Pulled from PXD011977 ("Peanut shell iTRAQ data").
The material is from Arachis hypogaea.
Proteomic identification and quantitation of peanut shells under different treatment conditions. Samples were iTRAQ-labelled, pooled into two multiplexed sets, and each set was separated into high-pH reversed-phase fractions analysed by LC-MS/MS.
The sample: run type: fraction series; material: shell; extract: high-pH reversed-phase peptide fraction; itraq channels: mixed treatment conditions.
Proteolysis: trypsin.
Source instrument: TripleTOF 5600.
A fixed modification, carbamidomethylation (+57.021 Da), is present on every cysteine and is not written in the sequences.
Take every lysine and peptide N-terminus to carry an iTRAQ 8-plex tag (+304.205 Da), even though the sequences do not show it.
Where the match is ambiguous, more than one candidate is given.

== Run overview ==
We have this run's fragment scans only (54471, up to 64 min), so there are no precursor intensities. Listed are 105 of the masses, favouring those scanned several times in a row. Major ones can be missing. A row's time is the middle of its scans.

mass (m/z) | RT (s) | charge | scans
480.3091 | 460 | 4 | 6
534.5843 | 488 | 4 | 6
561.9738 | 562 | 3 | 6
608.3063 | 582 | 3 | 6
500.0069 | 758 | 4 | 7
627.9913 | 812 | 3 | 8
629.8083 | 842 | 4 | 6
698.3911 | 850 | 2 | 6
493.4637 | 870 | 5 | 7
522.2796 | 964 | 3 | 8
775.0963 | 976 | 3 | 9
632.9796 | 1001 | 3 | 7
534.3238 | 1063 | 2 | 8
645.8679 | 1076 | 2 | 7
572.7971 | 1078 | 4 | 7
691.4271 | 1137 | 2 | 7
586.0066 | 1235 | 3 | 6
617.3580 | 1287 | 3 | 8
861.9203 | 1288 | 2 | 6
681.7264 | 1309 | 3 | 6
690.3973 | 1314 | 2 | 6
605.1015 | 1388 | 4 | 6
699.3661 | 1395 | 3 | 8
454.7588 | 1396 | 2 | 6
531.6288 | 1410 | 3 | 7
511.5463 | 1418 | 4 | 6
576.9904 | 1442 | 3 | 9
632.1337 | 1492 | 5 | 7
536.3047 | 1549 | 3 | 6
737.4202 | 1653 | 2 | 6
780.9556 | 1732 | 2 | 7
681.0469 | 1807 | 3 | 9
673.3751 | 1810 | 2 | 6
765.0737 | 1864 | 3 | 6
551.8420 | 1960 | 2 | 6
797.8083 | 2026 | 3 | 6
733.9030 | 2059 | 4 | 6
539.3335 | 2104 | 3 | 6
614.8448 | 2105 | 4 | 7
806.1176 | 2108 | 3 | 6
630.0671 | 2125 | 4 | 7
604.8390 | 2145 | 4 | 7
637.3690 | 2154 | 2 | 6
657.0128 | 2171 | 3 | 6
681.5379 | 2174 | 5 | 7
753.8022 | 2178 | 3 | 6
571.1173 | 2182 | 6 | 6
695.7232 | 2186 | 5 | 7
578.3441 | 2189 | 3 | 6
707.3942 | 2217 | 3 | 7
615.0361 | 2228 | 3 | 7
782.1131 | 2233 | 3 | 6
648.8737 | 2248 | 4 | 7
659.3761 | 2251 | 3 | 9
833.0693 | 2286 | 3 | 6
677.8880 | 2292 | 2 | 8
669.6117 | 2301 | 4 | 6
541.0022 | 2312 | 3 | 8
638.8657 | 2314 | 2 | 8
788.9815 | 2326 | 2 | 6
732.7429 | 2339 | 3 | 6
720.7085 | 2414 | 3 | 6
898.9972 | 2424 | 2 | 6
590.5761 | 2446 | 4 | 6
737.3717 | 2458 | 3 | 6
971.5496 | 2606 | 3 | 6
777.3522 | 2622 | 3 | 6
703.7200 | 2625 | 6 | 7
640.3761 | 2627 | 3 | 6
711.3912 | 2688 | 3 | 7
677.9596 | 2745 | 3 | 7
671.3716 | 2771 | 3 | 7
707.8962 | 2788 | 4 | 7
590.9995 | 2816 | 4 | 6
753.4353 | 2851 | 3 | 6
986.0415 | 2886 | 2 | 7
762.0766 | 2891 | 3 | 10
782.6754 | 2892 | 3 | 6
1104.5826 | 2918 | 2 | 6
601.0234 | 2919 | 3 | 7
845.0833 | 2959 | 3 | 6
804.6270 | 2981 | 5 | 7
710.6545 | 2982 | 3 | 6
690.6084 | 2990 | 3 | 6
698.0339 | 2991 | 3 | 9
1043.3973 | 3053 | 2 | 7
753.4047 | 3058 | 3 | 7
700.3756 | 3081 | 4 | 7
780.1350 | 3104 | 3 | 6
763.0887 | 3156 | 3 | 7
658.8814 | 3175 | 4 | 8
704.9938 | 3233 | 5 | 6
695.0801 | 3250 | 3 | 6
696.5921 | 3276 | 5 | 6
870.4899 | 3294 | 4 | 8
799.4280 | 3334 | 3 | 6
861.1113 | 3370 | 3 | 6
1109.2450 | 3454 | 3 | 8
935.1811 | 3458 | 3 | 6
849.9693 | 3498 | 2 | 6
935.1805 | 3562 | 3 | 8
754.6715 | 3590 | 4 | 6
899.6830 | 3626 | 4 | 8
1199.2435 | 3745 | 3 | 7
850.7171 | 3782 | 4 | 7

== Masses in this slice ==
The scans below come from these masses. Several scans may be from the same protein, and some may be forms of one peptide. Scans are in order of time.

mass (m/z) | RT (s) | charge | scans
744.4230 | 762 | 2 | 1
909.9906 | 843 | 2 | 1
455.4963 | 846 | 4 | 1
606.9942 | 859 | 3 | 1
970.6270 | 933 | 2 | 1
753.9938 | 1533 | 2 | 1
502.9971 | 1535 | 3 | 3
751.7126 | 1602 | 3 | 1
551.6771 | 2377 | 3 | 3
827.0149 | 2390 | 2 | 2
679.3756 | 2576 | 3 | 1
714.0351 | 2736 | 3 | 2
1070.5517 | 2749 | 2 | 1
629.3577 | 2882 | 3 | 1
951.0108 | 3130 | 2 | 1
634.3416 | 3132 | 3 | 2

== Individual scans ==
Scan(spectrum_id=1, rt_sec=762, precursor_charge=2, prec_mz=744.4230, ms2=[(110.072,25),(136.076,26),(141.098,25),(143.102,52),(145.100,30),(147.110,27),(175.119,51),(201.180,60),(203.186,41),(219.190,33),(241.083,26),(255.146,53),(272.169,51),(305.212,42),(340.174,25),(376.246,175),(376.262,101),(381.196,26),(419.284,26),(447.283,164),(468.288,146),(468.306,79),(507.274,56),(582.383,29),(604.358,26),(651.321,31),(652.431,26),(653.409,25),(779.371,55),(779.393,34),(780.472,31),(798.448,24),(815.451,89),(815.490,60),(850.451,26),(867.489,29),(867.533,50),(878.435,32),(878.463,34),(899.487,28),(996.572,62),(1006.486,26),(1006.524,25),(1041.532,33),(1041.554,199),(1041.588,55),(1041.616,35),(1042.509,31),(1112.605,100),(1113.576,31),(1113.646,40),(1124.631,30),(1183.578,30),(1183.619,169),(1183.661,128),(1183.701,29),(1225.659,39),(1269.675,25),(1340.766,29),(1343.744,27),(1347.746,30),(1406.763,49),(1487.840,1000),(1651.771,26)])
Best hit: AAPEPEITISR (confidence 99%)
From: methionine--tRNA ligase (Ahy_A03g016141, A0A445E2D4)
Peak annotations: 175.119 = y_1 | 305.212 = intact tag | 376.246 = b_1 | 419.284 = a_2 | 447.283 = b_2 | 798.448 = y_7-NH3 | 815.451 = y_7 | 899.487 = b_6 | 1041.554 = y_9 | 1112.605 = y_10 | 1487.840 = parent

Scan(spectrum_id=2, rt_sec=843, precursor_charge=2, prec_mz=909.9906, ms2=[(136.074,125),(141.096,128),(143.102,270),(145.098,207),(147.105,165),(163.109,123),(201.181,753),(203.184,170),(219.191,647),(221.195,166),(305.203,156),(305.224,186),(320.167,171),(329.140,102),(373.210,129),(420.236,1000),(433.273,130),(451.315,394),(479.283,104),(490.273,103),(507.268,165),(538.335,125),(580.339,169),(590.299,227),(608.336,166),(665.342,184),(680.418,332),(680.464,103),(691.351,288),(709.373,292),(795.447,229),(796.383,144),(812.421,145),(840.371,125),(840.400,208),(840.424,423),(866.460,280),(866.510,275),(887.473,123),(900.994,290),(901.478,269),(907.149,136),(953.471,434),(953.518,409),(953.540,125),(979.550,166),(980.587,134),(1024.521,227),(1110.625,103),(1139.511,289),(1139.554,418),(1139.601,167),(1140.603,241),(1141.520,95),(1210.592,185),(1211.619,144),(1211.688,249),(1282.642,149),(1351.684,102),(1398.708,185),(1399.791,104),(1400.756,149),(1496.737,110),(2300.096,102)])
Best hit: DSTTMIADAASK (confidence 99%)
From: RuBisCO large subunit-binding protein subunit alpha (Ahy_A03g016918, A0A445E4X3)
Peak annotations: 420.236 = b_1 | 451.315 = y_1 | 479.283 = a_2 | 507.268 = b_2 | 590.299 = b_3-H2O | 680.418 = y_4 | 691.351 = b_4-H2O | 709.373 = b_4 | 795.447 = y_5 | 840.400 = b_5 | 900.994 = parent-H2O++ | 901.478 = parent-NH3++ | 953.471 = b_6 | 979.550 = y_7 | 1024.521 = b_7 | 1110.625 = y_8 | 1139.554 = b_8 | 1210.592 = b_9

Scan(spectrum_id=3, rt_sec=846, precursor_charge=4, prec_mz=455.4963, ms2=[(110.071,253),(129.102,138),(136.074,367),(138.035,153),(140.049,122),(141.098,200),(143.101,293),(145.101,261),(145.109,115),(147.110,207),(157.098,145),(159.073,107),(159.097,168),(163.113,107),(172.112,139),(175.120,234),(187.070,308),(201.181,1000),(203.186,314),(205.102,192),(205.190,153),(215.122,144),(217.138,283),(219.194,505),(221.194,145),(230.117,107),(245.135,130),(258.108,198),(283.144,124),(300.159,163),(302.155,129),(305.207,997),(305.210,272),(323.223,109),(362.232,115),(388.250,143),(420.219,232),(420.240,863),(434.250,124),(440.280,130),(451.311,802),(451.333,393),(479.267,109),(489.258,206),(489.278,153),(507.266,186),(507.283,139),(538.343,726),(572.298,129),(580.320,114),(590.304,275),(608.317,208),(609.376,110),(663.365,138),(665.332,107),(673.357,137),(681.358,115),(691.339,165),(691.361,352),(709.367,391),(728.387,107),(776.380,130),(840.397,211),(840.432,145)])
Same neutral mass as scan 2, at another charge and at about the same time. The peaks in common include that scan's b_1, b_2, b_4, b_5 and y_1.
Best hit: DSTTMIADAASK (confidence 99%)
From: RuBisCO large subunit-binding protein subunit alpha (Ahy_A03g016918, A0A445E4X3)
Peak annotations: 305.210 = intact tag | 420.240 = b_1 | 451.311 = y_1 | 479.267 = a_2 | 489.258 = b_2-H2O | 507.266 = b_2 | 538.343 = y_2 | 580.320 = a_3 | 590.304 = b_3-H2O | 608.317 = b_3 | 609.376 = y_3 | 691.361 = b_4-H2O | 709.367 = b_4 | 840.397 = b_5

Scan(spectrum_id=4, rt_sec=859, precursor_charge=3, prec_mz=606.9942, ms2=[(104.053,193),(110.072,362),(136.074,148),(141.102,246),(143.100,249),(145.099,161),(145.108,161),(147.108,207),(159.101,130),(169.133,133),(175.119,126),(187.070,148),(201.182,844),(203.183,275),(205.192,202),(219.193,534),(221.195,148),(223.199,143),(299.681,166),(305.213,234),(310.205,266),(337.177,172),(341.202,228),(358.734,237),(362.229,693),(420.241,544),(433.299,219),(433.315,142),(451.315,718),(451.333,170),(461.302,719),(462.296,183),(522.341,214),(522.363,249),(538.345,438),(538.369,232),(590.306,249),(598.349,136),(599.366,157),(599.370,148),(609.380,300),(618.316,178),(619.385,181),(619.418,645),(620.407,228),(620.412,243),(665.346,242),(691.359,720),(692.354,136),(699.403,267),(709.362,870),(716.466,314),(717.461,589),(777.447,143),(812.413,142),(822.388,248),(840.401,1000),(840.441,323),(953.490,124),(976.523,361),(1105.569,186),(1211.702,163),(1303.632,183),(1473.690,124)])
The same neutral mass as scan 3, in a different charge state and at about the same time. Recurring here: scan 3's b_1, b_4, b_5, y_1, y_2 and y_3.
Best hit: DSTTMIADAASK (confidence 99%)
From: RuBisCO large subunit-binding protein subunit alpha (Ahy_A03g016918, A0A445E4X3)
Peak annotations: 104.053 = M immonium | 305.213 = intact tag | 420.241 = b_1 | 451.315 = y_1 | 538.345 = y_2 | 590.306 = b_3-H2O | 609.380 = y_3 | 691.359 = b_4-H2O | 709.362 = b_4 | 777.447 = y_5-H2O | 822.388 = b_5-H2O | 840.401 = b_5 | 953.490 = b_6

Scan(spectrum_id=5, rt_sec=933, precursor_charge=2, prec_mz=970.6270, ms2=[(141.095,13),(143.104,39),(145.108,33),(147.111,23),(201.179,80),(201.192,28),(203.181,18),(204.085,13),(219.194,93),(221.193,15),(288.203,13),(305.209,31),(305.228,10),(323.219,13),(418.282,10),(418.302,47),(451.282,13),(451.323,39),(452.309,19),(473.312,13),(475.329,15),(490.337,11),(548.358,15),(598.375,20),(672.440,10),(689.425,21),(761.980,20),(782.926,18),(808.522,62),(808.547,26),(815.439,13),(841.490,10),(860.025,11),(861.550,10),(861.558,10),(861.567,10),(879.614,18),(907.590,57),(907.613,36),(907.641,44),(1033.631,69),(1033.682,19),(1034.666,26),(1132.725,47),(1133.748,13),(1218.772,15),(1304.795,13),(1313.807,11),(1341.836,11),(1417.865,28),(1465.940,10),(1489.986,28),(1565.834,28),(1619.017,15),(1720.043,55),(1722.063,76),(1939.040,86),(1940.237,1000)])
Best hit: IGKPQPLFK (confidence 90%)
From: methionine--tRNA ligase (Ahy_A03g016141, A0A445E2D4)
Peak annotations: 418.302 = b_1 | 451.323 = y_1 | 598.375 = y_2 | 761.980 = y_8++ | 808.522 = y_4 | 879.614 = a_3 | 907.613 = b_3 | 1033.631 = y_6 | 1132.725 = b_5 | 1465.940 = y_7 | 1940.237 = parent

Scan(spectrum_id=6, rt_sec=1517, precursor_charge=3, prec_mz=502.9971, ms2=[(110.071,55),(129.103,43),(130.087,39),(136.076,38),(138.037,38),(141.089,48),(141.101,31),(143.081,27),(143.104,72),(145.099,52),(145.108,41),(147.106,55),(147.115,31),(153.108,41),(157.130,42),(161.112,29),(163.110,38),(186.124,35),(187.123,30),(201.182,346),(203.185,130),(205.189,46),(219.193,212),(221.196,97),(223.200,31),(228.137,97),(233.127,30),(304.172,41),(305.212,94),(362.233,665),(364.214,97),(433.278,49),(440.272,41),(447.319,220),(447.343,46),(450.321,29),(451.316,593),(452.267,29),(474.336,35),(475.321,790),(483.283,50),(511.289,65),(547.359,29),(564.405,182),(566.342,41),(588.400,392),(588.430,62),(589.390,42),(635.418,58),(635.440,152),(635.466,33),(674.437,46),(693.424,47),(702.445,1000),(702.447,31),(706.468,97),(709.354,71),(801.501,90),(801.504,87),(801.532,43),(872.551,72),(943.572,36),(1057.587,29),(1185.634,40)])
Best hit: GILNVAAIK (confidence 99%)
From: RuBisCO large subunit-binding protein subunit alpha (Ahy_A03g016918, A0A445E4X3)
Peak annotations: 143.081 = int. AA | 305.212 = intact tag | 362.233 = b_1 | 447.319 = a_2 | 451.316 = y_1 | 475.321 = b_2 | 564.405 = y_2 | 588.400 = b_3 | 635.440 = y_3 | 702.445 = b_4 | 706.468 = y_4 | 801.504 = b_5 | 872.551 = b_6 | 943.572 = b_7

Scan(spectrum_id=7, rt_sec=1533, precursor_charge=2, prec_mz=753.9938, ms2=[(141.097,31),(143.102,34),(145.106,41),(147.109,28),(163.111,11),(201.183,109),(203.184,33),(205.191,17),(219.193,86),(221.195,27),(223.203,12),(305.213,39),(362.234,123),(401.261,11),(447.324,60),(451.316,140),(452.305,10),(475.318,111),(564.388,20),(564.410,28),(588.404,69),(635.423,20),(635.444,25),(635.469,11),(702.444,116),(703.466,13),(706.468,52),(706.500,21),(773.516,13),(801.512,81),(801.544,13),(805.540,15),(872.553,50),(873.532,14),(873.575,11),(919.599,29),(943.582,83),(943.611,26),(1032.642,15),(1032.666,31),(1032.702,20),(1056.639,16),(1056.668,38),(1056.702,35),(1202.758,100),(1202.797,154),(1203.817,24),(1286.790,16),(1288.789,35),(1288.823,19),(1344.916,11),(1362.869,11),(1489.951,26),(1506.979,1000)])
The same neutral mass as scan 6, at another charge and at about the same time. Shared peaks include scan 6's b_4, b_5, b_6, b_7, y_1, y_2, y_3 and y_4.
Best hit: GILNVAAIK (confidence 99%)
From: RuBisCO large subunit-binding protein subunit alpha (Ahy_A03g016918, A0A445E4X3)
Peak annotations: 305.213 = intact tag | 362.234 = b_1 | 447.324 = a_2 | 451.316 = y_1 | 475.318 = b_2 | 564.410 = y_2 | 588.404 = b_3 | 635.444 = y_3 | 702.444 = b_4 | 706.468 = y_4 | 773.516 = a_5 | 801.512 = b_5 | 805.540 = y_5 | 872.553 = b_6 | 919.599 = y_6 | 943.582 = b_7 | 1032.666 = y_7 | 1056.668 = b_8 | 1506.979 = parent

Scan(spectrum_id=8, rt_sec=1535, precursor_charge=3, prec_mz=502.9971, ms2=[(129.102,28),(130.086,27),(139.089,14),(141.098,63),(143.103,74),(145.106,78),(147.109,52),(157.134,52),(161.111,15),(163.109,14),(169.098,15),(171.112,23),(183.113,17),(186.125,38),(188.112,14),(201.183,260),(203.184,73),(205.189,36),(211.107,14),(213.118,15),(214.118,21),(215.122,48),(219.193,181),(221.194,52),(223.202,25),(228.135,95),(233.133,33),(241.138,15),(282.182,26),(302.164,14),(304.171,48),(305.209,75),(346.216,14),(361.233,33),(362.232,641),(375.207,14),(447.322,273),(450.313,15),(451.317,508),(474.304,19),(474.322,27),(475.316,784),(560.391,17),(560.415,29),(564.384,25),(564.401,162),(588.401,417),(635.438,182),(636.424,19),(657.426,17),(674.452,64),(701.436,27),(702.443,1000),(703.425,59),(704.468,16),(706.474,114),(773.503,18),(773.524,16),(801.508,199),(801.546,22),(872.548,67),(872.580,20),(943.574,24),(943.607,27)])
The same precursor as scan 6 and at about the same time. The peaks in common include that scan's b_3, b_4, b_5, b_6, y_1, y_2, y_3 and y_4.
Best hit: GILNVAAIK (confidence 99%)
From: RuBisCO large subunit-binding protein subunit alpha (Ahy_A03g016918, A0A445E4X3)
Peak annotations: 171.112 = int. VA | 186.125 = int. NV-CO | 214.118 = int. NV | 228.135 = int. LN | 305.209 = intact tag | 362.232 = b_1 | 447.322 = a_2 | 451.317 = y_1 | 475.316 = b_2 | 564.401 = y_2 | 588.401 = b_3 | 635.438 = y_3 | 674.452 = a_4 | 702.443 = b_4 | 706.474 = y_4 | 801.508 = b_5 | 872.548 = b_6

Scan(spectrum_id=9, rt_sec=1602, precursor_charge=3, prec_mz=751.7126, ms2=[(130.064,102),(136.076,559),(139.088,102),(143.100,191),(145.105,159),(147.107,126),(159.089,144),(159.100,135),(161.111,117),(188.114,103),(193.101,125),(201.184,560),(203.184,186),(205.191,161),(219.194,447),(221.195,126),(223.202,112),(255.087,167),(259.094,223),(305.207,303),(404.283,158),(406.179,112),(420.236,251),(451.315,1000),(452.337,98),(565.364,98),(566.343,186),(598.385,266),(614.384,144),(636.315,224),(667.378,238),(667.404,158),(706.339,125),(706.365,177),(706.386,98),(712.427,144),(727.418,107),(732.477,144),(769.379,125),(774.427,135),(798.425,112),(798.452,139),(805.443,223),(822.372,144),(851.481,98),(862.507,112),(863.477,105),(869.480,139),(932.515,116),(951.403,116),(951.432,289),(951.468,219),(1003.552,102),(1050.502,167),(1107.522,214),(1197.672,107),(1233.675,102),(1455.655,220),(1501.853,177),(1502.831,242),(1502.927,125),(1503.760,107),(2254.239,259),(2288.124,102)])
Best hit: N(+0.98)SEWEVGYNAMTDK (confidence 90%)
From: RuBisCO large subunit-binding protein subunit alpha (Ahy_A03g016918, A0A445E4X3)
Peak annotations: 136.076 = Y immonium | 159.089 = W immonium | 420.236 = b_1 | 451.315 = y_1 | 566.343 = y_2 | 636.315 = b_3 | 667.404 = y_3 | 798.425 = y_4 | 869.480 = y_5 | 951.432 = b_5 | 1050.502 = b_6 | 1107.522 = b_7 | 1455.655 = b_10

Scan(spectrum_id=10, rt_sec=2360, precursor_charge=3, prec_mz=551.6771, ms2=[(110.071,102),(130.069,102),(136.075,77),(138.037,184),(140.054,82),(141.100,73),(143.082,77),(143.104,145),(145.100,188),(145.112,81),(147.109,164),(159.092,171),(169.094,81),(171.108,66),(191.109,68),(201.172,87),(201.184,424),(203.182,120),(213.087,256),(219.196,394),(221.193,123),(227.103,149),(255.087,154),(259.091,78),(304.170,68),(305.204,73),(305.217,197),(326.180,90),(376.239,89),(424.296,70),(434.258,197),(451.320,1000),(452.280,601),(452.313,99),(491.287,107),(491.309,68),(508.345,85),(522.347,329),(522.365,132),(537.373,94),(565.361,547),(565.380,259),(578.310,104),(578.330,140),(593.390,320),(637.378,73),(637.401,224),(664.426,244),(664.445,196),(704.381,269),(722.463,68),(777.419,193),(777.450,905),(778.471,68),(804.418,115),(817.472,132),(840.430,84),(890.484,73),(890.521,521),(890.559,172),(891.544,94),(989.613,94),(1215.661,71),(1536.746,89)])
Best hit: FIPDLVAAAK (confidence 99%)
From: methionine--tRNA ligase (Ahy_A03g016141, A0A445E2D4)
Peak annotations: 451.320 = y_1 | 452.280 = b_1 | 522.347 = y_2 | 537.373 = a_2 | 565.361 = b_2 | 593.390 = y_3 | 664.426 = y_4 | 777.450 = b_4 | 890.521 = b_5 | 989.613 = b_6

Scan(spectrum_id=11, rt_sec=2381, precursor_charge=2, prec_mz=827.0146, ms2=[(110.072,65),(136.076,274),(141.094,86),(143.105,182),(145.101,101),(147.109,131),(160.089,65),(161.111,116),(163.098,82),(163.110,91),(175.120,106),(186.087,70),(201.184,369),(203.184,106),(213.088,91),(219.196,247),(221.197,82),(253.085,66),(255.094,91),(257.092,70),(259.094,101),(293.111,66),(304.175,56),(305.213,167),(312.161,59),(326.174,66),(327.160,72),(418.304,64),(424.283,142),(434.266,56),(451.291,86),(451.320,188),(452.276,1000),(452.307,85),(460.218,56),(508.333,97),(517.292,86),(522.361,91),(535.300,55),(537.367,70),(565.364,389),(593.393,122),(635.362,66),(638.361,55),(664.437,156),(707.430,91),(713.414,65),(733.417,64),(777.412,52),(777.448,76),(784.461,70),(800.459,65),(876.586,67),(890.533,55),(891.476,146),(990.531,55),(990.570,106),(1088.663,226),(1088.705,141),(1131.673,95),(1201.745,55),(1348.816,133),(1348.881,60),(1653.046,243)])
The same neutral mass as scan 10, at another charge and at about the same time. Shared peaks include scan 10's b_1, b_2, b_4, b_5, y_1, y_3 and y_4.
Best hit: FIPDLVAAAK (confidence 99%)
From: methionine--tRNA ligase (Ahy_A03g016141, A0A445E2D4)
Peak annotations: 305.213 = intact tag | 326.174 = int. IPD | 424.283 = a_1 | 451.320 = y_1 | 452.276 = b_1 | 522.361 = y_2 | 537.367 = a_2 | 565.364 = b_2 | 593.393 = y_3 | 664.437 = y_4 | 777.448 = b_4 | 876.586 = y_6 | 890.533 = b_5 | 1088.663 = y_8 | 1131.673 = b_8 | 1201.745 = y_9

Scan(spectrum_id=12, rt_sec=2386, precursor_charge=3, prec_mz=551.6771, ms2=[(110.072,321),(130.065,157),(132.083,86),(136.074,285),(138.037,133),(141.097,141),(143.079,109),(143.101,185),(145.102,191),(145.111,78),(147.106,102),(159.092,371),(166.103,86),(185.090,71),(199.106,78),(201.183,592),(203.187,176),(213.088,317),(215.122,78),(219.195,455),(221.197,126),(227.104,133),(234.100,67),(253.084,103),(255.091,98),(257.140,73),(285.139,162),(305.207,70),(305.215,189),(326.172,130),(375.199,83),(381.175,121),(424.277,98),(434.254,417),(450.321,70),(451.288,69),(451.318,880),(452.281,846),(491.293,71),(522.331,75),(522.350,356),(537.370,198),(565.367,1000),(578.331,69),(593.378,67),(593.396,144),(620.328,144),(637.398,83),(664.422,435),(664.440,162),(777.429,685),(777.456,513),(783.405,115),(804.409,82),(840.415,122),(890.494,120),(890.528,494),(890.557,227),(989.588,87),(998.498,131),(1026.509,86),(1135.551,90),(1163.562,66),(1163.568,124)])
The same precursor as scan 10 and at about the same time. Shared peaks include scan 10's b_1, b_2, b_4, b_5, y_1, y_2, y_3 and y_4.
Best hit: FIPDLVAAAK (confidence 99%)
From: methionine--tRNA ligase (Ahy_A03g016141, A0A445E2D4)
Peak annotations: 305.215 = intact tag | 326.172 = int. IPD | 451.318 = y_1 | 452.281 = b_1 | 522.350 = y_2 | 537.370 = a_2 | 565.367 = b_2 | 593.396 = y_3 | 664.422 = y_4 | 777.456 = b_4 | 890.528 = b_5 | 989.588 = b_6

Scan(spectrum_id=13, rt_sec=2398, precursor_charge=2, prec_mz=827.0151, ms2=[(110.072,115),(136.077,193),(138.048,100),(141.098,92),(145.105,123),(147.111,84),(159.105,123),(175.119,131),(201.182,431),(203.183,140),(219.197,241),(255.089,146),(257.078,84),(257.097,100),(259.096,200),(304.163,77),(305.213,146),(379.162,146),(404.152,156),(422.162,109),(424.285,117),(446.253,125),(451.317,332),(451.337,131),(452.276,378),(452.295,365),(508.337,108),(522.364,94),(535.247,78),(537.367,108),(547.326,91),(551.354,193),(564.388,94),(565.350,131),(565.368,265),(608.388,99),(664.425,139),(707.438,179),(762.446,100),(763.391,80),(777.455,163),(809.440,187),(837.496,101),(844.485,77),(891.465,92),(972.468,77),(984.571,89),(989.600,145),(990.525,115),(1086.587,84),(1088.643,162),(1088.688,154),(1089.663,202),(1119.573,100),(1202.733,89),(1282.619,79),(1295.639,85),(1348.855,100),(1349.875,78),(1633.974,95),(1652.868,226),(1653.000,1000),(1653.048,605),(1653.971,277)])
The same precursor as scan 11 and at about the same time. Recurring here: scan 11's b_1, b_2, b_4, y_1, y_2, y_4 and y_8.
Best hit: FIPDLVAAAK (confidence 99%)
From: methionine--tRNA ligase (Ahy_A03g016141, A0A445E2D4)
Peak annotations: 305.213 = intact tag | 424.285 = a_1 | 451.317 = y_1 | 452.276 = b_1 | 522.364 = y_2 | 537.367 = a_2 | 565.368 = b_2 | 664.425 = y_4 | 777.455 = b_4 | 989.600 = b_6 | 1088.643 = y_8

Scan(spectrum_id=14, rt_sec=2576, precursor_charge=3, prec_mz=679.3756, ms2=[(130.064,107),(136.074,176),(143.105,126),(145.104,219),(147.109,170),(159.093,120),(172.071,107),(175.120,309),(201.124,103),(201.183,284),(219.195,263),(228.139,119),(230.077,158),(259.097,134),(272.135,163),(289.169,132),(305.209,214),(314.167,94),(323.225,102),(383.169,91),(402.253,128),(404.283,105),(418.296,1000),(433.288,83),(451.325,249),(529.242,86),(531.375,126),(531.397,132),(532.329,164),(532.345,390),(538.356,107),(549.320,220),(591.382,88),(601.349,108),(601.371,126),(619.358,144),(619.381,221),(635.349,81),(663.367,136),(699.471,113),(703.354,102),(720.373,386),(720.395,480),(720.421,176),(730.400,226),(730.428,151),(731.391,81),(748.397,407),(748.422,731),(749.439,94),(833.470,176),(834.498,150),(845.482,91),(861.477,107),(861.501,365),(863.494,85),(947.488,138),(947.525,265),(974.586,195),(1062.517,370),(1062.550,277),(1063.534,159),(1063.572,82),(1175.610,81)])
Best hit: LNSELLN(+0.98)NLGNFINR (confidence 80%) or LNSELLNN(+0.98)LGNFINR (confidence 15%)
The site of the modification is ambiguous.
From: methionine--tRNA ligase (Ahy_A03g016141, A0A445E2D4)
Peak annotations (first sequence): 172.071 = int. GN | 175.120 = y_1 | 230.077 = int. N(+0.98)N | 272.135 = y_2-NH3 | 289.169 = y_2 | 402.253 = y_3 | 418.296 = b_1 | 532.345 = b_2 | 549.320 = y_4 | 591.382 = a_3 | 601.371 = b_3-H2O | 619.381 = b_3 | 663.367 = y_5 | 703.354 = y_6-NH3 | 720.373 = y_6 | 720.421 = a_4 | 730.400 = b_4-H2O | 731.391 = b_4-NH3 | 748.422 = b_4 | 833.470 = y_7 | 861.501 = b_5 | 947.488 = y_8 | 974.586 = b_6 | 1062.517 = y_9 | 1175.610 = y_10

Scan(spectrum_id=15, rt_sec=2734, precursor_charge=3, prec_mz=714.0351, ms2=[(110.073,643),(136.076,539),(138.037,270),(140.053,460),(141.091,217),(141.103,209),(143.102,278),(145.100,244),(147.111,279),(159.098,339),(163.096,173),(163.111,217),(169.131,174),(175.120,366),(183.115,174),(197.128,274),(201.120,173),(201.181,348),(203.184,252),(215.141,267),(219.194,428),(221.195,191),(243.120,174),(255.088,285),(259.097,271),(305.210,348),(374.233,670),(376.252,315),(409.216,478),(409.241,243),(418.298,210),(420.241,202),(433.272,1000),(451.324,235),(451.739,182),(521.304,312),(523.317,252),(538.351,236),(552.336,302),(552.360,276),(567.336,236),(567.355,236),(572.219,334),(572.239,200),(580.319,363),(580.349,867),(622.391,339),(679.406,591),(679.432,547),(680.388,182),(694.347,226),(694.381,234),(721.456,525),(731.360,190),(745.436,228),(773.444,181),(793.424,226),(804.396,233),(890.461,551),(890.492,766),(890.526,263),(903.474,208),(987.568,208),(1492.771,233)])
Best hit: QFVPPMMDPVLGDYAR (confidence 99%)
From: methionine--tRNA ligase (Ahy_A03g016141, A0A445E2D4)
Peak annotations: 136.076 = Y immonium | 175.120 = y_1 | 409.216 = y_3 | 433.272 = b_1 | 552.336 = a_2 | 572.219 = int. PPMMD | 580.349 = b_2 | 679.406 = b_3 | 694.347 = y_6 | 731.360 = y_13++ | 793.424 = y_7 | 890.461 = y_8

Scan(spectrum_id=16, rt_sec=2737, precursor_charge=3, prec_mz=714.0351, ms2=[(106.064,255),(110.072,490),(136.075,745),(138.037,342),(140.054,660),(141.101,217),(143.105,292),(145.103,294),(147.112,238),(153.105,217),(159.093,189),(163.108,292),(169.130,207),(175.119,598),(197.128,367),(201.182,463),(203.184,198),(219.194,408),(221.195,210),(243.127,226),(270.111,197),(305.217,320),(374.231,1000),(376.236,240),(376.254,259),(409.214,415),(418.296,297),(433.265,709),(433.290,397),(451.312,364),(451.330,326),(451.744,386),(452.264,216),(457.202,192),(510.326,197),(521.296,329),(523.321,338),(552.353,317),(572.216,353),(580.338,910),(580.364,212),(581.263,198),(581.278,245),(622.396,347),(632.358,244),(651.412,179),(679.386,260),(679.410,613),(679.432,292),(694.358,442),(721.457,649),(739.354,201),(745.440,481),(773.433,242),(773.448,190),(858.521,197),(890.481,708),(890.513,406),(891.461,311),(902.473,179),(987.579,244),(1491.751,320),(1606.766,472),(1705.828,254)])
Same precursor as scan 15 and at about the same time. Recurring here: that scan's b_1, b_2, b_3, y_1, y_3, y_6 and y_8.
Best hit: QFVPPMMDPVLGDYAR (confidence 99%)
From: methionine--tRNA ligase (Ahy_A03g016141, A0A445E2D4)
Peak annotations: 136.075 = Y immonium | 175.119 = y_1 | 409.214 = y_3 | 433.265 = b_1 | 552.353 = a_2 | 572.216 = int. PPMMD | 580.338 = b_2 | 581.263 = y_5 | 651.412 = a_3 | 679.410 = b_3 | 694.358 = y_6 | 890.481 = y_8

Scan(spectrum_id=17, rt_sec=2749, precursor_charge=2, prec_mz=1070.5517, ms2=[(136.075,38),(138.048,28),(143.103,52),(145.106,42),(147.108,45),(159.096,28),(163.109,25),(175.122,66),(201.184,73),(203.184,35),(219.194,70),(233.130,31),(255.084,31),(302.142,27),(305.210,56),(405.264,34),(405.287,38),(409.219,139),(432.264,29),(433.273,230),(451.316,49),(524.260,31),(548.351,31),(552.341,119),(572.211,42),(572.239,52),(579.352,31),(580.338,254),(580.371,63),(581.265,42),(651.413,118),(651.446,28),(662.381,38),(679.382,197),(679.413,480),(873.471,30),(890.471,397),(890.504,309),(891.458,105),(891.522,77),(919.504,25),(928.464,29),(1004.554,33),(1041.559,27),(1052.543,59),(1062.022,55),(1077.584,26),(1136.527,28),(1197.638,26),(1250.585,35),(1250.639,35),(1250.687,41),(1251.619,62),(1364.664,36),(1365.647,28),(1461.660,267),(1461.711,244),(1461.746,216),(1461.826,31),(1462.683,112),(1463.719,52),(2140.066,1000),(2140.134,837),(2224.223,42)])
Same neutral mass as scan 15, at another charge and at about the same time. The peaks in common include scan 15's b_1, b_2, b_3, y_1, y_3 and y_8.
Best hit: QFVPPMMDPVLGDYAR (confidence 99%)
From: methionine--tRNA ligase (Ahy_A03g016141, A0A445E2D4)
Peak annotations: 136.075 = Y immonium | 175.122 = y_1 | 305.210 = intact tag | 409.219 = y_3 | 433.273 = b_1 | 552.341 = a_2 | 580.338 = b_2 | 581.265 = y_5 | 651.413 = a_3 | 662.381 = b_3-NH3 | 679.413 = b_3 | 890.471 = y_8 | 1004.554 = b_6 | 1062.022 = parent-NH3++ | 1136.527 = y_10 | 1250.639 = b_8 | 1461.711 = y_13

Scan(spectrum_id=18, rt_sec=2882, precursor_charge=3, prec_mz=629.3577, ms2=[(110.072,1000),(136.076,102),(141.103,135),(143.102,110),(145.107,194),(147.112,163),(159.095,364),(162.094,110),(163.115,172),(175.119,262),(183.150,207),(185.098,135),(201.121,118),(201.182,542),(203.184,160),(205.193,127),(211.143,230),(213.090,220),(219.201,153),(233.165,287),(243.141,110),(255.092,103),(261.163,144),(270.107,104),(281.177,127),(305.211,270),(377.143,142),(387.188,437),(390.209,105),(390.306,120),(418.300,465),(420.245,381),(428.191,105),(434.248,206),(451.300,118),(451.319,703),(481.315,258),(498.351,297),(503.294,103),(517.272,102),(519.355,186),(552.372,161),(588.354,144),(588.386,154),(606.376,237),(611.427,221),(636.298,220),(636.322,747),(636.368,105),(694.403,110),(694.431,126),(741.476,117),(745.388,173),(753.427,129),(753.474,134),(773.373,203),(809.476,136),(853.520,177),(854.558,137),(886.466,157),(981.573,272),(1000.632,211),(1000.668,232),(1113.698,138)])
Best hit: DTDHLFLELPLLR (confidence 99%)
From: methionine--tRNA ligase (Ahy_A03g016141, A0A445E2D4)
Peak annotations: 110.072 = H immonium | 175.119 = y_1 | 387.188 = b_4++ | 420.245 = b_1 | 481.315 = y_4-NH3 | 498.351 = y_4 | 503.294 = int. LFLE | 517.272 = b_6++ | 611.427 = y_5 | 636.322 = b_3 | 745.388 = a_4 | 773.373 = b_4 | 886.466 = b_5 | 1000.632 = y_8 | 1113.698 = y_9

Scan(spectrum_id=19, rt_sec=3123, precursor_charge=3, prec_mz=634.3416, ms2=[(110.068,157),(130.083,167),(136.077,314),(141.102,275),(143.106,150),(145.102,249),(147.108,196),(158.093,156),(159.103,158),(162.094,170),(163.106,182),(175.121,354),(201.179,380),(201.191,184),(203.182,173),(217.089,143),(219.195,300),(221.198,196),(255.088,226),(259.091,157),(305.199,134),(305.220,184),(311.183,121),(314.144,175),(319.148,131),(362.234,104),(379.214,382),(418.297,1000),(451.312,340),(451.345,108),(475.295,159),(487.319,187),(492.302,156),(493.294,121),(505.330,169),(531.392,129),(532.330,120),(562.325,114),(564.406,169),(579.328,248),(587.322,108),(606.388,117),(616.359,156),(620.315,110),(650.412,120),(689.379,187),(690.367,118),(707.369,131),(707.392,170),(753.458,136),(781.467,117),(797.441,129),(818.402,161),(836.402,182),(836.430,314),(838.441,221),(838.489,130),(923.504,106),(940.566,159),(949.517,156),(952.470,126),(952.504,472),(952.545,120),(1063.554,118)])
Best hit: ISEFGNLEQSLGFR (confidence 99%)
From: Uncharacterized protein (Ahy_B06g080370, A0A444YHT1)
Peak annotations: 158.093 = y_1-NH3 | 175.121 = y_1 | 379.214 = y_3 | 418.297 = b_1 | 487.319 = b_2-H2O | 492.302 = y_4 | 505.330 = b_2 | 579.328 = y_5 | 606.388 = a_3 | 616.359 = b_3-H2O | 689.379 = y_6-H2O | 690.367 = y_6-NH3 | 707.392 = y_6 | 818.402 = y_7-H2O | 836.430 = y_7 | 949.517 = y_8 | 952.504 = b_6 | 1063.554 = y_9

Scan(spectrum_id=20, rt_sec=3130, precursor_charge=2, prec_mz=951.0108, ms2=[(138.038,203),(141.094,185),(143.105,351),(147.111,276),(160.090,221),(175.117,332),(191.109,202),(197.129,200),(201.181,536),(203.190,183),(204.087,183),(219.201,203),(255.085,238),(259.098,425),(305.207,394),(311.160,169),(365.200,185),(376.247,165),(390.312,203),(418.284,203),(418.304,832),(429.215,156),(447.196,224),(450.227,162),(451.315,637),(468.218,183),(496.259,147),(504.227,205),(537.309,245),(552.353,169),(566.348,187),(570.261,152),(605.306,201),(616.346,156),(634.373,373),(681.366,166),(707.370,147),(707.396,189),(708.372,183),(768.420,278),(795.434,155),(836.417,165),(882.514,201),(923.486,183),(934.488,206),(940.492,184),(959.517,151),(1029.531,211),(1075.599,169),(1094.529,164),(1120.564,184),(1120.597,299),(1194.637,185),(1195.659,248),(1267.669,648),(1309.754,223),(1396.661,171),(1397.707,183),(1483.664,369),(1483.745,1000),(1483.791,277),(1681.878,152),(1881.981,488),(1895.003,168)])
Same neutral mass as scan 19, in a different charge state and at about the same time. Shared peaks include that scan's b_1, y_1, y_6 and y_7.
Best hit: ISEFGNLEQSLGFR (confidence 99%)
From: Uncharacterized protein (Ahy_B06g080370, A0A444YHT1)
Peak annotations: 175.117 = y_1 | 418.304 = b_1 | 634.373 = b_3 | 707.396 = y_6 | 836.417 = y_7 | 934.488 = b_6-H2O | 1120.564 = y_10 | 1194.637 = b_8 | 1396.661 = y_12 | 1483.745 = y_13

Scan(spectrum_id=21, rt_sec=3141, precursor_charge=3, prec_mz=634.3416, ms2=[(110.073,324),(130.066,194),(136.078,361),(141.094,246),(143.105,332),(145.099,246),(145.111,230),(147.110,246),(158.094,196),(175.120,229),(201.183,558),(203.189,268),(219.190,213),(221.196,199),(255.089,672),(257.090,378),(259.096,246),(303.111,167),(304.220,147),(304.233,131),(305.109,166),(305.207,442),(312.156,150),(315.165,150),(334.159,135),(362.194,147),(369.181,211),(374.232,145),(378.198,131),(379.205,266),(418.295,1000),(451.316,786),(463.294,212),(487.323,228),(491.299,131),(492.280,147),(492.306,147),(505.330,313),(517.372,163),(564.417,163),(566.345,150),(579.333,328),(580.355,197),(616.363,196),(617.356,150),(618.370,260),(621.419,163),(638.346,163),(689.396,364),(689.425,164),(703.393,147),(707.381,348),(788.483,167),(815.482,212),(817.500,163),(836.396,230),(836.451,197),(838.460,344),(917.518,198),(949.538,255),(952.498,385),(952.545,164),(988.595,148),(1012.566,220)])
Same precursor as scan 19 and at about the same time. Recurring here: that scan's b_1, b_2, b_6, y_1, y_3, y_5 and y_6.
Best hit: ISEFGNLEQSLGFR (confidence 99%)
From: Uncharacterized protein (Ahy_B06g080370, A0A444YHT1)
Peak annotations: 158.094 = y_1-NH3 | 175.120 = y_1 | 379.205 = y_3 | 418.295 = b_1 | 487.323 = b_2-H2O | 505.330 = b_2 | 579.333 = y_5 | 616.363 = b_3-H2O | 707.381 = y_6 | 838.460 = b_5 | 952.498 = b_6

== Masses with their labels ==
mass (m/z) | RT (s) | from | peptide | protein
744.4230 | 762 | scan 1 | AAPEPEITISR | methionine--tRNA ligase (A0A445E2D4)
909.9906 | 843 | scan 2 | DSTTMIADAASK | RuBisCO large subunit-binding protein subunit alpha (A0A445E4X3)
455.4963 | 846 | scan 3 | DSTTMIADAASK | RuBisCO large subunit-binding protein subunit alpha (A0A445E4X3)
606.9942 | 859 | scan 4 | DSTTMIADAASK | RuBisCO large subunit-binding protein subunit alpha (A0A445E4X3)
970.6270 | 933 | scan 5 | IGKPQPLFK | methionine--tRNA ligase (A0A445E2D4)
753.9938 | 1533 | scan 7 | GILNVAAIK | RuBisCO large subunit-binding protein subunit alpha (A0A445E4X3)
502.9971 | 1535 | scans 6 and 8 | GILNVAAIK | RuBisCO large subunit-binding protein subunit alpha (A0A445E4X3)
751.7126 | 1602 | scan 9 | N(+0.98)SEWEVGYNAMTDK | RuBisCO large subunit-binding protein subunit alpha (A0A445E4X3)
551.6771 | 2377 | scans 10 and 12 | FIPDLVAAAK | methionine--tRNA ligase (A0A445E2D4)
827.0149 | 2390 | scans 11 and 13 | FIPDLVAAAK | methionine--tRNA ligase (A0A445E2D4)
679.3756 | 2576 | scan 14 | LNSELLN(+0.98)NLGNFINR (site uncertain) | methionine--tRNA ligase (A0A445E2D4)
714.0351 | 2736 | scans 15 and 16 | QFVPPMMDPVLGDYAR | methionine--tRNA ligase (A0A445E2D4)
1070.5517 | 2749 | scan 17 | QFVPPMMDPVLGDYAR | methionine--tRNA ligase (A0A445E2D4)
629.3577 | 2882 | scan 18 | DTDHLFLELPLLR | methionine--tRNA ligase (A0A445E2D4)
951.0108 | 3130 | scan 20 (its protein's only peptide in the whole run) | ISEFGNLEQSLGFR | Uncharacterized protein (A0A444YHT1) (rests on one peptide)
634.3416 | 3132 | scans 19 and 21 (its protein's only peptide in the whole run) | ISEFGNLEQSLGFR | Uncharacterized protein (A0A444YHT1) (rests on one peptide)

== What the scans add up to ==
- Scans 1, 5, 10, 11, 12, 13, 14, 15, 16, 17 and 18: 6 peptides of methionine--tRNA ligase (Ahy_A03g016141, A0A445E2D4). These scans cover residues 261-273, 455-469, 624-632, 740-750, 1087-1096 and 1712-1727 of its 2009 residues.
- Scans 2, 3, 4, 6, 7, 8 and 9: 3 peptides of RuBisCO large subunit-binding protein subunit alpha (Ahy_A03g016918, A0A445E4X3). These scans cover residues 385-393, 444-455 and 589-602 of its 658 residues.